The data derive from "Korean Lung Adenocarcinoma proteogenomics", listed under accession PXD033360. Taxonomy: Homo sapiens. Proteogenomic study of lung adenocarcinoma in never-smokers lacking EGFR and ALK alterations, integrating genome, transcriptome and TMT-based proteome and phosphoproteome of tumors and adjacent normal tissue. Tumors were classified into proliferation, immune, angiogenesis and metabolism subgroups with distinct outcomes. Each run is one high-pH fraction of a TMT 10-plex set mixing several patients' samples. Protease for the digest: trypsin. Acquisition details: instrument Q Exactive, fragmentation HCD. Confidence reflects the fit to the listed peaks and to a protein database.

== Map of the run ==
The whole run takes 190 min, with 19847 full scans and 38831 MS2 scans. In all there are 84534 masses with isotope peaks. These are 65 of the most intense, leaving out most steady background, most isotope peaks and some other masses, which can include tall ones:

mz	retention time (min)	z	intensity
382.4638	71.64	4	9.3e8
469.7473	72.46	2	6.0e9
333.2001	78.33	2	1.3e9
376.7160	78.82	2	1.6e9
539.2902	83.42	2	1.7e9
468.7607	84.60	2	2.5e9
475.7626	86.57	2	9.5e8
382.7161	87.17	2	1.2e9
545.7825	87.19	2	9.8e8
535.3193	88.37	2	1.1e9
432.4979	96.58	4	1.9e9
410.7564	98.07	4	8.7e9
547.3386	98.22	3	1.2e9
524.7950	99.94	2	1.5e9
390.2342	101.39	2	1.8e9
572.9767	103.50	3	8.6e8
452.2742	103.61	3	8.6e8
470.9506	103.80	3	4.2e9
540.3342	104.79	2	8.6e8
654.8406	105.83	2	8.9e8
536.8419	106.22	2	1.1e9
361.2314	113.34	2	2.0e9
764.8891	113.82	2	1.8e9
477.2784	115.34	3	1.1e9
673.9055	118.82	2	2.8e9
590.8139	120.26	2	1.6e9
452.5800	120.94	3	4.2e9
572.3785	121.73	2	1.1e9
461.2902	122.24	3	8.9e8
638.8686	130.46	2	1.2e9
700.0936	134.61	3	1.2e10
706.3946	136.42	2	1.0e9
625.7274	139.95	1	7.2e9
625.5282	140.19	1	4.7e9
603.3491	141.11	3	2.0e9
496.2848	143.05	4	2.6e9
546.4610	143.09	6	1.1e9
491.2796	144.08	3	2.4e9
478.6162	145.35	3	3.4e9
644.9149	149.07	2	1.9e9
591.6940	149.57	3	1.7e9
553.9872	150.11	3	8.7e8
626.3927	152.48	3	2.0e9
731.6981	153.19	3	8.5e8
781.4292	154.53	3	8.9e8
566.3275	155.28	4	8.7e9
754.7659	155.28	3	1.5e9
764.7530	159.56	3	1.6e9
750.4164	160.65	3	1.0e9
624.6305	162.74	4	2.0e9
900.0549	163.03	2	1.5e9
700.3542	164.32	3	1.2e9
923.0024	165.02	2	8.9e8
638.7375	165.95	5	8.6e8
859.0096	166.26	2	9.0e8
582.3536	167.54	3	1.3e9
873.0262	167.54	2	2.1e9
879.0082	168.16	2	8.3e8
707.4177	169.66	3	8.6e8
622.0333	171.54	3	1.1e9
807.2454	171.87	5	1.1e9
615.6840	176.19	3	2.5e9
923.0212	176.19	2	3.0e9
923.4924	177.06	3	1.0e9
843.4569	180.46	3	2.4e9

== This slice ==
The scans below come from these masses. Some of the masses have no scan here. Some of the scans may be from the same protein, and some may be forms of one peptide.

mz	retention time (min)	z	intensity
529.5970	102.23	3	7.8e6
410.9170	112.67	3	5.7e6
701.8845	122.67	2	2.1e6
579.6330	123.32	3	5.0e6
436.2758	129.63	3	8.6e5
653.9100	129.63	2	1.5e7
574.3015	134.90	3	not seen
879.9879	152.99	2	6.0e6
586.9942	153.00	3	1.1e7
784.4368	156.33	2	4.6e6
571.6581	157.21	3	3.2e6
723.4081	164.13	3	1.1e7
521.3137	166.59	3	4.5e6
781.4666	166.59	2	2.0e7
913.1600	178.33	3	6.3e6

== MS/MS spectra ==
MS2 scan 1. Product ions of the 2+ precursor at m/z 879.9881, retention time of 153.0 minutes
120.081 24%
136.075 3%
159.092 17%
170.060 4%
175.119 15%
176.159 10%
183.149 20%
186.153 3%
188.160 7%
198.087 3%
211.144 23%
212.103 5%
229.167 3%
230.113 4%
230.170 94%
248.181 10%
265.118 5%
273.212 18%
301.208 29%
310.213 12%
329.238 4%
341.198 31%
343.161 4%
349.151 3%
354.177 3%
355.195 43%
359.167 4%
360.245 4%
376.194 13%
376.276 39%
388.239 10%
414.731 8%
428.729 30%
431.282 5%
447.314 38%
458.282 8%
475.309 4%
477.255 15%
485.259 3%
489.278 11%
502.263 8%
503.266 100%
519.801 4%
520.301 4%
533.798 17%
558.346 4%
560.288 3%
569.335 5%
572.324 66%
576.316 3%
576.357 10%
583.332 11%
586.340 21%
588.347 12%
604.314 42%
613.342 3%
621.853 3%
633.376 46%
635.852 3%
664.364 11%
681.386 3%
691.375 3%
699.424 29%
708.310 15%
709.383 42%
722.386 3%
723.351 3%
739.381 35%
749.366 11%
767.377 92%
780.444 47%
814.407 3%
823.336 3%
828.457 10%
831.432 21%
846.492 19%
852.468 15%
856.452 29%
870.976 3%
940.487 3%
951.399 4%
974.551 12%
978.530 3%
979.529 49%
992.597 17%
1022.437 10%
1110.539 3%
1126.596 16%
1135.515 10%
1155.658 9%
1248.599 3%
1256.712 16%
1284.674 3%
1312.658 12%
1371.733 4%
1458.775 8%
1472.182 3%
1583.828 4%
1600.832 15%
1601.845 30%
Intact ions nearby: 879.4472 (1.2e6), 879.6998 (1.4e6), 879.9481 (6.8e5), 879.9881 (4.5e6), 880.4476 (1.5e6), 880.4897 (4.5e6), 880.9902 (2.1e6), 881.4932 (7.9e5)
Annotation:
| m/z | ion |
|---|---|
| 120.081 | Imm-F |
| 136.075 | Imm-Y |
| 230.170 | tag ion |
| 265.118 | int(TY) |
| 273.212 | a1 |
| 301.208 | b1 |
| 360.245 | a2 |
| 376.276 | y1 |
| 388.239 | b2 |
| 447.314 | y2 |
| 485.259 | b3-H2O |
| 503.266 | b3 |
| 558.346 | y3-H2O |
| 576.316 | a4 |
| 576.357 | y3 |
| 604.314 | b4 |
| 633.376 | y4 |
| 739.381 | a5 |
| 749.366 | b5-H2O |
| 767.377 | b5 |
| 780.444 | y5 |
| 870.976 | prec-H2O 2+ |
| 979.529 | b7 |
| 992.597 | y7 |
| 1126.596 | b8 |
| 1155.658 | y8 |
| 1256.712 | y9 |
| 1284.674 | a10 |
| 1312.658 | b10 |
| 1371.733 | y10 |
| 1458.775 | y11 |
Peptide candidates: {"(tmt)-ASDTYIVFGEAK(tmt)": "99%"}
Source protein: Nascent polypeptide-associated complex subunit alpha (NACA, Q13765)

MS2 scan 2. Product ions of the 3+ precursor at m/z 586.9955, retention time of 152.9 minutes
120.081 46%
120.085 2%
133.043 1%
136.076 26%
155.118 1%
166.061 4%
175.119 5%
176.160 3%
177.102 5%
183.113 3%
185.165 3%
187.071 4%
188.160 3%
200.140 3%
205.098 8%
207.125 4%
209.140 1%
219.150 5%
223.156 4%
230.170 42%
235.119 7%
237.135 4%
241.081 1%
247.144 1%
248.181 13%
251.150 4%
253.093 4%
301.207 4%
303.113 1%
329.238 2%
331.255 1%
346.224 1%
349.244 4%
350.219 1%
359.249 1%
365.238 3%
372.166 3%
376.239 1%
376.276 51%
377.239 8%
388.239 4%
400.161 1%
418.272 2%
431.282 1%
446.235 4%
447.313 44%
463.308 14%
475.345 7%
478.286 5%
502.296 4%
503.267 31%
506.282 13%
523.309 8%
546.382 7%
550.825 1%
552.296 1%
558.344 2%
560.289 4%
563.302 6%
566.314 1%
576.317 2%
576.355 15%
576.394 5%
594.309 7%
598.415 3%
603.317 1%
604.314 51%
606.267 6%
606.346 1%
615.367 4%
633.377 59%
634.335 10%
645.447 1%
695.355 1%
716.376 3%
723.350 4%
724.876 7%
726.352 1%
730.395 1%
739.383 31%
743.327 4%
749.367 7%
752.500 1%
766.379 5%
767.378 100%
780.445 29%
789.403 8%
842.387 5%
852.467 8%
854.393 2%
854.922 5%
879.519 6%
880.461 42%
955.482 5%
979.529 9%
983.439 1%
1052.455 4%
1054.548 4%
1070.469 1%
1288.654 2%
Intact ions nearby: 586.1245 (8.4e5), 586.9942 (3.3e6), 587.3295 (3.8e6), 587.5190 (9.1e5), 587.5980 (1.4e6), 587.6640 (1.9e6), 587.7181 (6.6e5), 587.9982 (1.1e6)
The same neutral mass as scan 1, in a different charge state and at about the same time. Recurring here: that scan's b4, b5, b7, y1, y2, y3, y4 and y5.
Annotation:
| m/z | ion |
|---|---|
| 120.081 | Imm-F |
| 136.076 | Imm-Y |
| 177.102 | int(FG-CO) |
| 187.071 | int(GE) |
| 205.098 | int(FG) |
| 219.150 | int(VF-CO) |
| 230.170 | tag ion |
| 247.144 | int(VF) |
| 301.207 | b1 |
| 359.249 | y1-NH3 |
| 376.276 | y1 |
| 388.239 | b2 |
| 447.313 | y2 |
| 503.267 | b3 |
| 558.344 | y3-H2O |
| 576.317 | a4 |
| 576.355 | y3 |
| 604.314 | b4 |
| 615.367 | y4-H2O |
| 633.377 | y4 |
| 739.383 | a5 |
| 749.367 | b5-H2O |
| 767.378 | b5 |
| 780.445 | y5 |
| 852.467 | a6 |
| 879.519 | y6 |
| 880.461 | b6 |
| 979.529 | b7 |
Peptide candidates: {"(tmt)-ASDTYIVFGEAK(tmt)": "99%"}
Source protein: Nascent polypeptide-associated complex subunit alpha (NACA, Q13765)

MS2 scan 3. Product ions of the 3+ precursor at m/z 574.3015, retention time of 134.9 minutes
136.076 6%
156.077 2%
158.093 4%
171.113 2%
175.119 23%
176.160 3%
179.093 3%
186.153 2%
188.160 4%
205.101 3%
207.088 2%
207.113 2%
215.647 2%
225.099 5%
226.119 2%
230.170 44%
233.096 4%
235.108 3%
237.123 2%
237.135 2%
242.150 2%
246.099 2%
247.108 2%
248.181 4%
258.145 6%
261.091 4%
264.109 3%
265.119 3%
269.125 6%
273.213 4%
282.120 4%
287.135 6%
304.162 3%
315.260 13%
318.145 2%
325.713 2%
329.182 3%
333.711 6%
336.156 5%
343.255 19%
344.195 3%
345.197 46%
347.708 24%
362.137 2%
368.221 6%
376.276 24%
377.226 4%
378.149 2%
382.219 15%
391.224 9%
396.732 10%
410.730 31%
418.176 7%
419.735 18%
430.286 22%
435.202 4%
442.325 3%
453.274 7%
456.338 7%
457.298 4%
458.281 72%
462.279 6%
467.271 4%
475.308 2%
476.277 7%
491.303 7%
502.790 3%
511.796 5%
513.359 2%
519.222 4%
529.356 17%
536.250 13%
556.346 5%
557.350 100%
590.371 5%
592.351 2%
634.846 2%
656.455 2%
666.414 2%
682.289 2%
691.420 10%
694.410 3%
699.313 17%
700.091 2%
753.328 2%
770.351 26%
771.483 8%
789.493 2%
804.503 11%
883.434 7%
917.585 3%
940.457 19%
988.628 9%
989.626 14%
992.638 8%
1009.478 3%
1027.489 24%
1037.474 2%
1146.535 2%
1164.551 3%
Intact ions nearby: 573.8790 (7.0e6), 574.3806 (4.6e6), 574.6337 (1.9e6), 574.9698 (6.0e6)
Annotation:
| m/z | ion |
|---|---|
| 136.076 | Imm-Y |
| 158.093 | y1-NH3 |
| 171.113 | int(GL) |
| 175.119 | y1 |
| 205.101 | int(TM-CO) |
| 207.088 | int(HS-H2O) |
| 207.113 | int(AY-CO) |
| 225.099 | int(HS) |
| 230.170 | tag ion |
| 233.096 | int(TM) |
| 235.108 | int(AY) |
| 237.123 | int(YT-CO) |
| 237.135 | int(VH) |
| 242.150 | int(GLA) |
| 247.108 | int(YT-H2O) |
| 258.145 | int(SGL) |
| 261.091 | int(ME) |
| 264.109 | int(HSG-H2O) |
| 265.119 | int(YT) |
| 282.120 | int(HSG) |
| 287.135 | y2-NH3 |
| 304.162 | y2 |
| 318.145 | int(AYT-H2O) |
| 329.182 | int(SGLA) |
| 336.156 | int(AYT) |
| 345.197 | b1 |
| 347.708 | b4 2+ |
| 362.137 | int(TME) |
| 382.219 | b5-H2O 2+ |
| 391.224 | b5 2+ |
| 410.730 | b6-H2O 2+ |
| 418.176 | y3-NH3 |
| 419.735 | b6 2+ |
| 430.286 | a2 |
| 435.202 | y3 |
| 458.281 | b2 |
| 467.271 | b7-H2O 2+ |
| 476.277 | b7 2+ |
| 502.790 | b8-H2O 2+ |
| 511.796 | b8 2+ |
| 519.222 | y4-NH3 |
| 529.356 | a3 |
| 536.250 | y4 |
| 557.350 | b3 |
| 634.846 | b10-H2O 2+ |
| 666.414 | a4 |
| 682.289 | y5-NH3 |
| 694.410 | b4 |
| 699.313 | y5 |
| 753.328 | y6-NH3 |
| 770.351 | y6 |
| 883.434 | y7 |
| 940.457 | y8 |
| 1009.478 | y9-H2O |
| 1027.489 | y9 |
| 1146.535 | y10-H2O |
| 1164.551 | y10 |
Peptide candidates: {"(tmt)-DIVHSGLAYTMER": "99%"}
Source protein: Glutamate dehydrogenase 1, mitochondrial (GLUD1, P00367)

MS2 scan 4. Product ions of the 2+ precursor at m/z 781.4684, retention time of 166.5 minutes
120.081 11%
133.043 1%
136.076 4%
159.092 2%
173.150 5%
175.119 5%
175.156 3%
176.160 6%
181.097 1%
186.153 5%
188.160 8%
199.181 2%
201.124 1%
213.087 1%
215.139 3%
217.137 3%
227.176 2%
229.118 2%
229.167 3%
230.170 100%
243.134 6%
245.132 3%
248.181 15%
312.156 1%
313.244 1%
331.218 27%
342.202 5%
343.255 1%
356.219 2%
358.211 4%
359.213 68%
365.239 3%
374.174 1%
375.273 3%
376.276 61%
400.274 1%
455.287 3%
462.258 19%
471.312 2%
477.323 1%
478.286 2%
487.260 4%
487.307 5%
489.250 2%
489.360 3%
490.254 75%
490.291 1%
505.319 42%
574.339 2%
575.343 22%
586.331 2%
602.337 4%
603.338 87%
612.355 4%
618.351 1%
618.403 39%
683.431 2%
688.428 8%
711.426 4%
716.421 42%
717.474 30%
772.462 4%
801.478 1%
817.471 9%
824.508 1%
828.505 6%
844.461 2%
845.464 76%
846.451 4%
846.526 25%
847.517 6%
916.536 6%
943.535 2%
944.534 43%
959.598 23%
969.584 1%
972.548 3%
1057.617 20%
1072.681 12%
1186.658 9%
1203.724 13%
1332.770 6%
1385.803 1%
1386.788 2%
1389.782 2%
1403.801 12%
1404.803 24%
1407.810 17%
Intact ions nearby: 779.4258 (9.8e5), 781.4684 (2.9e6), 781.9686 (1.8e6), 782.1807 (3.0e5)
Annotation:
| m/z | ion |
|---|---|
| 199.181 | int(LI-CO) |
| 201.124 | int(EV-CO) |
| 215.139 | int(IE-CO) |
| 217.137 | int(ML-CO) |
| 227.176 | int(LI) |
| 229.118 | int(EV) |
| 230.170 | tag ion |
| 243.134 | int(IE) |
| 245.132 | int(ML) |
| 331.218 | a1 |
| 342.202 | int(IEV) |
| 356.219 | int(LIE) |
| 359.213 | b1 |
| 376.276 | y1 |
| 455.287 | int(LIEV) |
| 462.258 | a2 |
| 487.260 | int(MLIE) |
| 487.307 | y2-H2O |
| 490.254 | b2 |
| 505.319 | y2 |
| 575.343 | a3 |
| 603.338 | b3 |
| 618.403 | y3 |
| 688.428 | a4 |
| 716.421 | b4 |
| 717.474 | y4 |
| 772.462 | prec-H2O 2+ |
| 817.471 | a5 |
| 828.505 | y5-H2O |
| 845.464 | b5 |
| 916.536 | a6 |
| 944.534 | b6 |
| 959.598 | y6 |
| 1057.617 | b7 |
| 1072.681 | y7 |
| 1186.658 | b8 |
| 1203.724 | y8 |
Peptide candidates: {"(tmt)-EMLIEVIEK(tmt)": "99%"}
Source protein: AP-3 complex subunit beta-1 (AP3B1, O00203)

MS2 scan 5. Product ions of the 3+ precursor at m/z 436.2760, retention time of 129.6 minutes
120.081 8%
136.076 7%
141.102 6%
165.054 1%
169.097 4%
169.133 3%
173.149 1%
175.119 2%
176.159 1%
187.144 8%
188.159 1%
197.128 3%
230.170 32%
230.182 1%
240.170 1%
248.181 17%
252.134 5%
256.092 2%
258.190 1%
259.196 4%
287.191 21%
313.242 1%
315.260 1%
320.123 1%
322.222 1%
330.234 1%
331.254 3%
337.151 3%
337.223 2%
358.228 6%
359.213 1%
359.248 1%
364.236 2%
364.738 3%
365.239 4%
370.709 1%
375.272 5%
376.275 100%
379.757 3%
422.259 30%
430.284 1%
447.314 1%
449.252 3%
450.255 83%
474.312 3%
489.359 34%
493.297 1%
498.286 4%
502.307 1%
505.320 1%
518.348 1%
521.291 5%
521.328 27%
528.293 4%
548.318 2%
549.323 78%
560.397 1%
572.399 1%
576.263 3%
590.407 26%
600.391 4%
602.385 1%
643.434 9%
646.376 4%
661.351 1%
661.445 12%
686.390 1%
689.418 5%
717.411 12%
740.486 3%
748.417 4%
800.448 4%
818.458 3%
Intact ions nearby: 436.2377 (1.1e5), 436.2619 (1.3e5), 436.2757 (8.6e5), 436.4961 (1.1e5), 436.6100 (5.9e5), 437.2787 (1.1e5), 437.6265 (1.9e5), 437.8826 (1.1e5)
Annotation:
| m/z | ion |
|---|---|
| 136.076 | Imm-Y |
| 141.102 | int(PA-CO) |
| 169.097 | int(PA) |
| 169.133 | int(VP-CO) |
| 197.128 | int(VP) |
| 230.170 | tag ion |
| 259.196 | a1 |
| 287.191 | b1 |
| 322.222 | y4-H2O 2+ |
| 359.248 | y1-NH3 |
| 376.275 | y1 |
| 422.259 | a2 |
| 450.255 | b2 |
| 489.359 | y2 |
| 502.307 | y7-NH3 2+ |
| 521.328 | a3 |
| 549.323 | b3 |
| 572.399 | y3-H2O |
| 590.407 | y3 |
| 643.434 | y4-H2O |
| 646.376 | b4 |
| 661.445 | y4 |
| 689.418 | a5 |
| 717.411 | b5 |
| 740.486 | y5-H2O |
| 800.448 | b6-H2O |
| 818.458 | b6 |
Peptide candidates: {"(tmt)-GYVPATIK(tmt)": "99%"}
Source protein: Signal transducer and activator of transcription 6 (STAT6, P42226)

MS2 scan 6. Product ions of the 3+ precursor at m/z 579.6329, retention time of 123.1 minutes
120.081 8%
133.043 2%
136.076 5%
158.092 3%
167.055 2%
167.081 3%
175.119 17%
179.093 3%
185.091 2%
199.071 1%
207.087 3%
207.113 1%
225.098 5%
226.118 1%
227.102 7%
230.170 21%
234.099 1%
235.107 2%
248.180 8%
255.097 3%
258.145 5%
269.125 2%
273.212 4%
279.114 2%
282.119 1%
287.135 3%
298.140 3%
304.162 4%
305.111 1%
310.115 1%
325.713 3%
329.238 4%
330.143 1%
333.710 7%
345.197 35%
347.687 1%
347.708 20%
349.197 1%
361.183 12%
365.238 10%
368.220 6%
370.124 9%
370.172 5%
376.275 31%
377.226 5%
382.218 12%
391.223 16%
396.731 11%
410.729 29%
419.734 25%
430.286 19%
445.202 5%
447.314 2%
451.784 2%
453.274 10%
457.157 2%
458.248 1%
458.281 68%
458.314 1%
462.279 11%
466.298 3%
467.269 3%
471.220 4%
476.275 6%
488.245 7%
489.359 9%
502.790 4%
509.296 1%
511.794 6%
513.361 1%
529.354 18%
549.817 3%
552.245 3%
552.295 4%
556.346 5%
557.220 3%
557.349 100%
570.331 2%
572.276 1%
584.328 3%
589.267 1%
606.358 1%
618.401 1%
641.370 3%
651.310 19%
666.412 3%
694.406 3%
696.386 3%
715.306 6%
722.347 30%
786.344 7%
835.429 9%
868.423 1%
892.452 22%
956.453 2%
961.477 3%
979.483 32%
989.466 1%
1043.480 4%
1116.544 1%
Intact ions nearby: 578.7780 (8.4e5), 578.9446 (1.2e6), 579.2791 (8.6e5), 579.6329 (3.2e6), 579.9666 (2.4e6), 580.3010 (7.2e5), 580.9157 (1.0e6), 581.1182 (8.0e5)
Relative to scan 3, this peptide measures about 15.99 Da heavier. The peaks in common include scan 3's b4, b4 2+, b5 2+, b6 2+, b7 2+, b8 2+, y1 and y2. Shifted by that mass: that scan's y4 to 552.245, y5 to 715.306, y6 to 786.344, y8 to 956.453, y9 to 1043.480.
Annotation:
| m/z | ion |
|---|---|
| 136.076 | Imm-Y |
| 158.092 | y1-NH3 |
| 175.119 | y1 |
| 207.087 | int(HS-H2O) |
| 207.113 | int(AY-CO) |
| 225.098 | int(HS) |
| 230.170 | tag ion |
| 235.107 | int(AY) |
| 258.145 | int(SGL) |
| 282.119 | int(HSG) |
| 287.135 | y2-NH3 |
| 304.162 | y2 |
| 345.197 | b1 |
| 347.708 | b4 2+ |
| 382.218 | b5-H2O 2+ |
| 391.223 | b5 2+ |
| 410.729 | b6-H2O 2+ |
| 419.734 | b6 2+ |
| 430.286 | a2 |
| 458.281 | b2 |
| 467.269 | b7-H2O 2+ |
| 476.275 | b7 2+ |
| 488.245 | y4-CH4SO |
| 502.790 | b8-H2O 2+ |
| 511.794 | b8 2+ |
| 529.354 | a3 |
| 552.245 | y4 |
| 557.349 | b3 |
| 651.310 | y5-CH4SO |
| 666.412 | a4 |
| 694.406 | b4 |
| 715.306 | y5 |
| 722.347 | y6-CH4SO |
| 786.344 | y6 |
| 835.429 | y7-CH4SO |
| 892.452 | y8-CH4SO |
| 956.453 | y8 |
| 979.483 | y9-CH4SO |
| 1043.480 | y9 |
| 1116.544 | y10-CH4SO |
Peptide candidates: {"(tmt)-DIVHSGLAYTM(ox)ER": "99%"}
Source protein: Glutamate dehydrogenase 1, mitochondrial (GLUD1, P00367)

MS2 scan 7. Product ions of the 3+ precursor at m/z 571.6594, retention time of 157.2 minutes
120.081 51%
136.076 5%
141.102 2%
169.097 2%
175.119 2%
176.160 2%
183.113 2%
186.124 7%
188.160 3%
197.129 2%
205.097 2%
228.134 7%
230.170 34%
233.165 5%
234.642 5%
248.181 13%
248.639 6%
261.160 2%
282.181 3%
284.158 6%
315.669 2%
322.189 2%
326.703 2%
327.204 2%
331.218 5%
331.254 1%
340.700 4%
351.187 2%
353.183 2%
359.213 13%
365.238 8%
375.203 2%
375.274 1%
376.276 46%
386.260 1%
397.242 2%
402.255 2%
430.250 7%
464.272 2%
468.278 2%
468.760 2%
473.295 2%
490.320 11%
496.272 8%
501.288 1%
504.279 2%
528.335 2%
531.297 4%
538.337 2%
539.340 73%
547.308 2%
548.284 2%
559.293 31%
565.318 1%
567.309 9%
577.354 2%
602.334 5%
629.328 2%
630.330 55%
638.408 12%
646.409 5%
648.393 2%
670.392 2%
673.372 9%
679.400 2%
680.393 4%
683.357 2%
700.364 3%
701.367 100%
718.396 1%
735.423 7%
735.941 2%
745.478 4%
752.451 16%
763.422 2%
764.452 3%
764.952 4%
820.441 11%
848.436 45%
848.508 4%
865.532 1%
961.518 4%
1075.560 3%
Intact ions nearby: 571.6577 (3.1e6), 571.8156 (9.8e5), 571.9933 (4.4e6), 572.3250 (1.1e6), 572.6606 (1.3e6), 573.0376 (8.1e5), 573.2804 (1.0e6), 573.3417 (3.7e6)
Annotation:
| m/z | ion |
|---|---|
| 120.081 | Imm-F |
| 136.076 | Imm-Y |
| 228.134 | int(LN) |
| 230.170 | tag ion |
| 233.165 | int(FL-CO) |
| 261.160 | int(FL) |
| 327.204 | int(LNV) |
| 331.218 | a1 |
| 359.213 | b1 |
| 375.203 | int(FLN) |
| 376.276 | y1 |
| 402.255 | a2 |
| 430.250 | b2 |
| 531.297 | a3 |
| 539.340 | y2 |
| 559.293 | b3 |
| 602.334 | a4 |
| 630.330 | b4 |
| 638.408 | y3 |
| 673.372 | a5 |
| 683.357 | b5-H2O |
| 701.367 | b5 |
| 735.423 | y4-NH3 |
| 752.451 | y4 |
| 820.441 | a6 |
| 848.436 | b6 |
| 848.508 | y5-NH3 |
| 865.532 | y5 |
| 961.518 | b7 |
| 1075.560 | b8 |
Peptide candidates: {"(tmt)-EAEAAFLNVYK(tmt)": "99%"}
Source protein: Homeobox protein cut-like 1 (CUX1, P39880)

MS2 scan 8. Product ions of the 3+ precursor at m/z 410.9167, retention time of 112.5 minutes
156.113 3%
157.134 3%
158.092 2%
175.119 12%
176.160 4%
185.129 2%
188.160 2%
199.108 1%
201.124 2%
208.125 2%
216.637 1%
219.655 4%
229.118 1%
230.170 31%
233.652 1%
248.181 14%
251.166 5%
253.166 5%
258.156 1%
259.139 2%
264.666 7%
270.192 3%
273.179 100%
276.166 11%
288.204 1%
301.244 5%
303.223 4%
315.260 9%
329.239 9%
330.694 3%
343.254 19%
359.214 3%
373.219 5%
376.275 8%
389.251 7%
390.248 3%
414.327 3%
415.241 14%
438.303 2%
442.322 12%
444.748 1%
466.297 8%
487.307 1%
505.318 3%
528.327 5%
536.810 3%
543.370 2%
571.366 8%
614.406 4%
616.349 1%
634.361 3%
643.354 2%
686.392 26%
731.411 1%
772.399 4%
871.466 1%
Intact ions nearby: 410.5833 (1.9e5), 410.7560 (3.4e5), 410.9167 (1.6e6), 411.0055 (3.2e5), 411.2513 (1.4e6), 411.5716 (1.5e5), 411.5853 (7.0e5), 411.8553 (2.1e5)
Annotation:
| m/z | ion |
|---|---|
| 158.092 | y1-NH3 |
| 175.119 | y1 |
| 201.124 | int(VE-CO) |
| 208.125 | y3-NH3 2+ |
| 216.637 | y3 2+ |
| 229.118 | int(VE) |
| 230.170 | tag ion |
| 258.156 | y2-H2O |
| 259.139 | y2-NH3 |
| 264.666 | y4-NH3 2+ |
| 270.192 | int(LR) |
| 273.179 | y4 2+ |
| 276.166 | y2 |
| 315.260 | a1 |
| 330.694 | y5 2+ |
| 343.254 | b1 |
| 414.327 | a2 |
| 415.241 | y3-NH3 |
| 442.322 | b2 |
| 444.748 | y7 2+ |
| 528.327 | y4-NH3 |
| 543.370 | a3 |
| 571.366 | b3 |
| 643.354 | y5-NH3 |
| 686.392 | b4 |
| 772.399 | y6-NH3 |
| 871.466 | y7-NH3 |
Peptide candidates: {"(tmt)-LVEDLRTR": "99%"}
Source protein: Glutamate dehydrogenase 1, mitochondrial (GLUD1, P00367)

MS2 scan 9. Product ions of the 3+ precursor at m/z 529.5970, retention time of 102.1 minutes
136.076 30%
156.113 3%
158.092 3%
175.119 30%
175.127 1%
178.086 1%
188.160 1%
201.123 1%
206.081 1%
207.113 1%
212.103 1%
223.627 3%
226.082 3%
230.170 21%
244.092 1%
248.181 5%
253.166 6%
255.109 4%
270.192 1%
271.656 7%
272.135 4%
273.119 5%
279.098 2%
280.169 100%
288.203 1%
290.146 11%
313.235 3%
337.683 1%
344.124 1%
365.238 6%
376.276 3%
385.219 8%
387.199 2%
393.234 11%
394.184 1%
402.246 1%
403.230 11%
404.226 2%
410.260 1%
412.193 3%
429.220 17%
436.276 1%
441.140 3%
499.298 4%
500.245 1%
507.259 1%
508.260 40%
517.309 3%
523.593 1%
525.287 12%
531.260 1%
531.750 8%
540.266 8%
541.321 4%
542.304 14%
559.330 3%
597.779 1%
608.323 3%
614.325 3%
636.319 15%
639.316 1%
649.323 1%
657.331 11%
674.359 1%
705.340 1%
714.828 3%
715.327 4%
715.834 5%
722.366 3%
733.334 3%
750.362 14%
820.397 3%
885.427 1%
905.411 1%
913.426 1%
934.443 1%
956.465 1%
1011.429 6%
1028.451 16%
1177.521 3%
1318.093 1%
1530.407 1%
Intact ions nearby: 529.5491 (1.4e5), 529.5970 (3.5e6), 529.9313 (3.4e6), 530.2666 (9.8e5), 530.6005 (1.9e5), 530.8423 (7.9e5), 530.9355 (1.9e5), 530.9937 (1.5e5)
Annotation:
| m/z | ion |
|---|---|
| 136.076 | Imm-Y |
| 158.092 | y1-NH3 |
| 175.119 | y1 |
| 223.627 | y3 2+ |
| 230.170 | tag ion |
| 244.092 | int(DQ) |
| 270.192 | int(IR) |
| 271.656 | y4-NH3 2+ |
| 272.135 | y2-H2O |
| 273.119 | y2-NH3 |
| 279.098 | int(YD) |
| 280.169 | y4 2+ |
| 290.146 | y2 |
| 337.683 | y5 2+ |
| 365.238 | a1 |
| 385.219 | int(DIR) |
| 393.234 | b1 |
| 429.220 | y3-NH3 |
| 500.245 | int(DIRD) |
| 508.260 | b2 |
| 523.593 | prec-H2O 3+ |
| 531.260 | y8-H2O 2+ |
| 531.750 | y8-NH3 2+ |
| 540.266 | y8 2+ |
| 541.321 | y4-H2O |
| 542.304 | y4-NH3 |
| 559.330 | y4 |
| 597.779 | y9 2+ |
| 608.323 | a3 |
| 636.319 | b3 |
| 649.323 | b8 2+ |
| 657.331 | y5-NH3 |
| 674.359 | y5 |
| 722.366 | a4 |
| 733.334 | b4-NH3 |
| 750.362 | b4 |
| 820.397 | y6-NH3 |
| 885.427 | a5 |
| 913.426 | b5 |
| 934.443 | y7-NH3 |
| 1011.429 | b6-NH3 |
| 1028.451 | b6 |
| 1177.521 | y9-NH3 |
Peptide candidates: {"(tmt)-YDQNYDIRDR": "99%"}
Source protein: AP-3 complex subunit beta-1 (AP3B1, O00203) (or a close relative)

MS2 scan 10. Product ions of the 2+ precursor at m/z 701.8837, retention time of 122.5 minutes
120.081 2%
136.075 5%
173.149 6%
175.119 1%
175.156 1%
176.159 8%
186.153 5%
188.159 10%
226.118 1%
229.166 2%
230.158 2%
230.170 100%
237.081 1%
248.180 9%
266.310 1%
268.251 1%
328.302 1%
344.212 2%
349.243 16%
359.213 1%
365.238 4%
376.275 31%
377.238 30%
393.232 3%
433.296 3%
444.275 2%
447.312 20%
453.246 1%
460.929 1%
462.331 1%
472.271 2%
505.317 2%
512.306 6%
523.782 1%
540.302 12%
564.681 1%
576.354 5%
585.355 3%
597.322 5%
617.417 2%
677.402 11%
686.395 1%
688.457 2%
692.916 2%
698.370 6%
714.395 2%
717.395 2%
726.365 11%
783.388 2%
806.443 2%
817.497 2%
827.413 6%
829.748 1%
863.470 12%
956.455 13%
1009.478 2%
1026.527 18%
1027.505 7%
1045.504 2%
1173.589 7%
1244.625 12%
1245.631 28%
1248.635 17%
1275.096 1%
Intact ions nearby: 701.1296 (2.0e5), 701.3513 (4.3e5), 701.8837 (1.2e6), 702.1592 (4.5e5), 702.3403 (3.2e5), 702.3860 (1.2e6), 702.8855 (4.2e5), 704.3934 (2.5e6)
Annotation:
| m/z | ion |
|---|---|
| 120.081 | Imm-F |
| 136.075 | Imm-Y |
| 230.170 | tag ion |
| 349.243 | a1 |
| 376.275 | y1 |
| 377.238 | b1 |
| 447.312 | y2 |
| 512.306 | a2 |
| 540.302 | b2 |
| 576.354 | y3 |
| 597.322 | b3 |
| 677.402 | y4 |
| 698.370 | a4 |
| 726.365 | b4 |
| 806.443 | y5 |
| 827.413 | b5 |
| 863.470 | y6 |
| 956.455 | b6 |
| 1009.478 | b7-H2O |
| 1026.527 | y7 |
Peptide candidates: {"(tmt)-FYGETEAK(tmt)": "99%"}
Source protein: ATPase family gene 2 protein homolog A (AFG2A, Q8NB90)

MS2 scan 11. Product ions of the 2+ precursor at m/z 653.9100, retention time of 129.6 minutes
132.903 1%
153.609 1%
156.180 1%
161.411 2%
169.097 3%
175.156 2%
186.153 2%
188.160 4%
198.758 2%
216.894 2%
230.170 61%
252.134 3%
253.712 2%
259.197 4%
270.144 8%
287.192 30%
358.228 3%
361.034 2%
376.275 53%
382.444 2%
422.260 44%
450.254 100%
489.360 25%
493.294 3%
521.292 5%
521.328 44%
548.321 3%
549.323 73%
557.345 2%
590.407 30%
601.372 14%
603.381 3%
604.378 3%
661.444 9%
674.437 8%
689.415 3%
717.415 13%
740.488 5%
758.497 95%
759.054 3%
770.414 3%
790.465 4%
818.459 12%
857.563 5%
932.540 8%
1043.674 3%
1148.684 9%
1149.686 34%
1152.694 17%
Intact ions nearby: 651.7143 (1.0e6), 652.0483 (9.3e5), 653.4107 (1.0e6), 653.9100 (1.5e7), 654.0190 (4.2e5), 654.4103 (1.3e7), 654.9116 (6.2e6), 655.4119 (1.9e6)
Same neutral mass as scan 5, in a different charge state and at about the same time. Recurring here: that scan's b2, b3, b5, b6, y1, y2, y3 and y4.
Annotation:
| m/z | ion |
|---|---|
| 169.097 | int(PA) |
| 230.170 | tag ion |
| 252.134 | int(PAT-H2O) |
| 259.197 | a1 |
| 270.144 | int(PAT) |
| 287.192 | b1 |
| 376.275 | y1 |
| 422.260 | a2 |
| 450.254 | b2 |
| 489.360 | y2 |
| 521.328 | a3 |
| 549.323 | b3 |
| 590.407 | y3 |
| 661.444 | y4 |
| 689.415 | a5 |
| 717.415 | b5 |
| 740.488 | y5-H2O |
| 758.497 | y5 |
| 790.465 | a6 |
| 818.459 | b6 |
| 857.563 | y6 |
Peptide candidates: {"(tmt)-GYVPATIK(tmt)": "99%"}
Source protein: Signal transducer and activator of transcription 6 (STAT6, P42226)

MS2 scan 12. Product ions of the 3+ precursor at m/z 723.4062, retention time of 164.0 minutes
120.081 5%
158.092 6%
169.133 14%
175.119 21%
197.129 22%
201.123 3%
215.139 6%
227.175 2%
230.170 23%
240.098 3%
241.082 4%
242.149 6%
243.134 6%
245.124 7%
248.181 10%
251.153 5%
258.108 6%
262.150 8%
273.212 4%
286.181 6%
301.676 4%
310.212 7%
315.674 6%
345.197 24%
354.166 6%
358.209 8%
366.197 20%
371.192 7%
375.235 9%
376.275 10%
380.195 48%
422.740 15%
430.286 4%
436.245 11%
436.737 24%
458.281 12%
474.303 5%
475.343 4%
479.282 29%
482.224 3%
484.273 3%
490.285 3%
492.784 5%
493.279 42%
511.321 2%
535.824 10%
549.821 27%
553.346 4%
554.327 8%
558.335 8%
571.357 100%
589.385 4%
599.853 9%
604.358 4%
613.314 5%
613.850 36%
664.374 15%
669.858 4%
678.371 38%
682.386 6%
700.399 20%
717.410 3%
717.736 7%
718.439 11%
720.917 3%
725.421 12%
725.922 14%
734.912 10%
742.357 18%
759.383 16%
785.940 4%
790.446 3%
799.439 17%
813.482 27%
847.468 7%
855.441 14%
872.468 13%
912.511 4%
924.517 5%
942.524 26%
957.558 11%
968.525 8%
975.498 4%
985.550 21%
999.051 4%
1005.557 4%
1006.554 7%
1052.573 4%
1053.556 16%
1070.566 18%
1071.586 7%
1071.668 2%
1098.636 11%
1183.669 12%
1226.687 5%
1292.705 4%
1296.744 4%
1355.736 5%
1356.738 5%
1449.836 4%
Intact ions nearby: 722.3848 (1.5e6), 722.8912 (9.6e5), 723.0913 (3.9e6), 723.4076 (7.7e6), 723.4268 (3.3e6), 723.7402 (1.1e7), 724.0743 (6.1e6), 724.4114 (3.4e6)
Annotation:
| m/z | ion |
|---|---|
| 158.092 | y1-NH3 |
| 169.133 | int(PV-CO) |
| 175.119 | y1 |
| 197.129 | int(PV) |
| 201.123 | int(IS) |
| 215.139 | int(EI-CO) |
| 227.175 | int(IL) |
| 230.170 | tag ion |
| 240.098 | int(QE-H2O) |
| 242.149 | b2-H2O 2+ |
| 243.134 | int(EI) |
| 245.124 | y2-NH3 |
| 251.153 | b2 2+ |
| 258.108 | int(QE) |
| 262.150 | y2 |
| 286.181 | y5 2+ |
| 310.212 | int(PVI) |
| 315.674 | b3 2+ |
| 345.197 | b1 |
| 358.209 | y3-NH3 |
| 371.192 | b4-H2O 2+ |
| 375.235 | y3 |
| 380.195 | b4 2+ |
| 436.737 | b5 2+ |
| 474.303 | y4 |
| 484.273 | b2-NH3 |
| 493.279 | b6 2+ |
| 549.821 | b7 2+ |
| 553.346 | y5-H2O |
| 554.327 | y5-NH3 |
| 571.357 | y5 |
| 613.314 | b3-NH3 |
| 613.850 | b8 2+ |
| 669.858 | b9-NH3 2+ |
| 678.371 | b9 2+ |
| 682.386 | y6-H2O |
| 700.399 | y6 |
| 717.410 | prec-H2O 3+ |
| 717.736 | prec-NH3 3+ |
| 734.912 | b10 2+ |
| 742.357 | b4-NH3 |
| 759.383 | b4 |
| 799.439 | b11 2+ |
| 813.482 | y7 |
| 855.441 | b5-NH3 |
| 872.468 | b5 |
| 912.511 | y15 2+ |
| 924.517 | y8-H2O |
| 942.524 | y8 |
| 957.558 | a6 |
| 968.525 | b6-NH3 |
| 985.550 | b6 |
| 1052.573 | y9-H2O |
| 1053.556 | y9-NH3 |
| 1098.636 | b7 |
| 1183.669 | y10 |
| 1226.687 | b8 |
| 1296.744 | y11 |
| 1355.736 | b9 |
| 1356.738 | b9 M+1 |
Peptide candidates: {"(tmt)-DREEILLQELEPVISR": "99%"}
Source protein: Torsin-2A (TOR2A, Q5JU69)

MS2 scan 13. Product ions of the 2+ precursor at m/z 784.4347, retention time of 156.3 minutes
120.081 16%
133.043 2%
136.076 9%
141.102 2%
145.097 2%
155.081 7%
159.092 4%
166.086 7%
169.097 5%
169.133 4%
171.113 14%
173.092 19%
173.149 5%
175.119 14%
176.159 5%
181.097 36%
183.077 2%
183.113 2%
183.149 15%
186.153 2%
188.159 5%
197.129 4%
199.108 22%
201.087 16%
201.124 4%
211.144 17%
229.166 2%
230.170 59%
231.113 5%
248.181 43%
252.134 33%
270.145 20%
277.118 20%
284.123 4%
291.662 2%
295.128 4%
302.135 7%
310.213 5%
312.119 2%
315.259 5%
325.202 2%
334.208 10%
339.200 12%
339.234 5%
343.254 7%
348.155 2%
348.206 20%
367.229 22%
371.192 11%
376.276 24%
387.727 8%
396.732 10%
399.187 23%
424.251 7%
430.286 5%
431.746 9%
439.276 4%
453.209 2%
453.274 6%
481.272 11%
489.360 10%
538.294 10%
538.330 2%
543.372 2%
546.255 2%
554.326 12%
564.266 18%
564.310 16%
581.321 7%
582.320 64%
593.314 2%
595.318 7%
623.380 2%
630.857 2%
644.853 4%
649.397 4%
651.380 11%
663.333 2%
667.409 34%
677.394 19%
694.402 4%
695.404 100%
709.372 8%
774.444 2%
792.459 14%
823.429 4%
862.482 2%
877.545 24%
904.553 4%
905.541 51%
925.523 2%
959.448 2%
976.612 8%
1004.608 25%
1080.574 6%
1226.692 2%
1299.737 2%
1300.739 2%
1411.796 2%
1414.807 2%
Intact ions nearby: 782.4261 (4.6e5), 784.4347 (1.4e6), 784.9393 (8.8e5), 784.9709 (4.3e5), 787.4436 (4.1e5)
Annotation:
| m/z | ion |
|---|---|
| 120.081 | Imm-F |
| 166.086 | y1 |
| 230.170 | tag ion |
| 252.134 | int(PTA-H2O) |
| 270.145 | int(PTA) |
| 277.118 | y2-H2O |
| 284.123 | int(TAE-H2O) |
| 295.128 | y2 |
| 302.135 | int(TAE) |
| 310.213 | int(PIV) |
| 339.234 | a1 |
| 348.155 | y3-H2O |
| 367.229 | b1 |
| 387.727 | b6-H2O 2+ |
| 396.732 | b6 2+ |
| 399.187 | int(PTAE) |
| 424.251 | b2 |
| 453.274 | b7 2+ |
| 481.272 | b3 |
| 546.255 | y5-H2O |
| 554.326 | a4 |
| 564.266 | y5 |
| 564.310 | b4-H2O |
| 582.320 | b4 |
| 663.333 | y6 |
| 667.409 | a5 |
| 677.394 | b5-H2O |
| 695.404 | b5 |
| 774.444 | b6-H2O |
| 792.459 | b6 |
| 877.545 | a7 |
| 905.541 | b7 |
| 976.612 | a8 |
| 1004.608 | b8 |
Peptide candidates: {"(tmt)-HGGTIPIVPTAEF": "99%"}
Source protein: Glutamate dehydrogenase 1, mitochondrial (GLUD1, P00367) (or a close relative)

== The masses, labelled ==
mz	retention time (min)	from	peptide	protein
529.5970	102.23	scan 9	(tmt)-YDQNYDIRDR	AP3B1 (or a close relative)
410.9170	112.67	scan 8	(tmt)-LVEDLRTR	GLUD1
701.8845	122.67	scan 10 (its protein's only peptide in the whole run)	(tmt)-FYGETEAK(tmt)	AFG2A (rests on one peptide)
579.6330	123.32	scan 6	(tmt)-DIVHSGLAYTM(ox)ER	GLUD1
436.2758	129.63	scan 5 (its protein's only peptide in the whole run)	(tmt)-GYVPATIK(tmt)	STAT6 (rests on one peptide)
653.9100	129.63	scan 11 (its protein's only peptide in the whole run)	(tmt)-GYVPATIK(tmt)	STAT6 (rests on one peptide)
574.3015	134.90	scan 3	(tmt)-DIVHSGLAYTMER	GLUD1
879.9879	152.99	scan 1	(tmt)-ASDTYIVFGEAK(tmt)	NACA
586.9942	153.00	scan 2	(tmt)-ASDTYIVFGEAK(tmt)	NACA
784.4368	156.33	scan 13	(tmt)-HGGTIPIVPTAEF	GLUD1 (or a close relative)
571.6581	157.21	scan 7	(tmt)-EAEAAFLNVYK(tmt)	CUX1
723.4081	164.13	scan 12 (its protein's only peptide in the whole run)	(tmt)-DREEILLQELEPVISR	TOR2A (rests on one peptide)
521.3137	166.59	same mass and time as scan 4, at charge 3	(tmt)-EMLIEVIEK(tmt)	AP3B1
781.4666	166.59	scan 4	(tmt)-EMLIEVIEK(tmt)	AP3B1
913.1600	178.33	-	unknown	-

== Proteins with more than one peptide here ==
- Scans 3, 6, 8 and 13: 3 peptides of Glutamate dehydrogenase 1, mitochondrial (GLUD1, P00367). These scans cover residues 85-92, 481-493 and 504-516 of its 558 residues. 1 of the peptides could also come from a close relative.
- Scans 4 and 9: 2 peptides of AP-3 complex subunit beta-1 (AP3B1, O00203). These scans cover residues 186-194 and 564-573 of its 1094 residues. 1 of the peptides could also come from a close relative.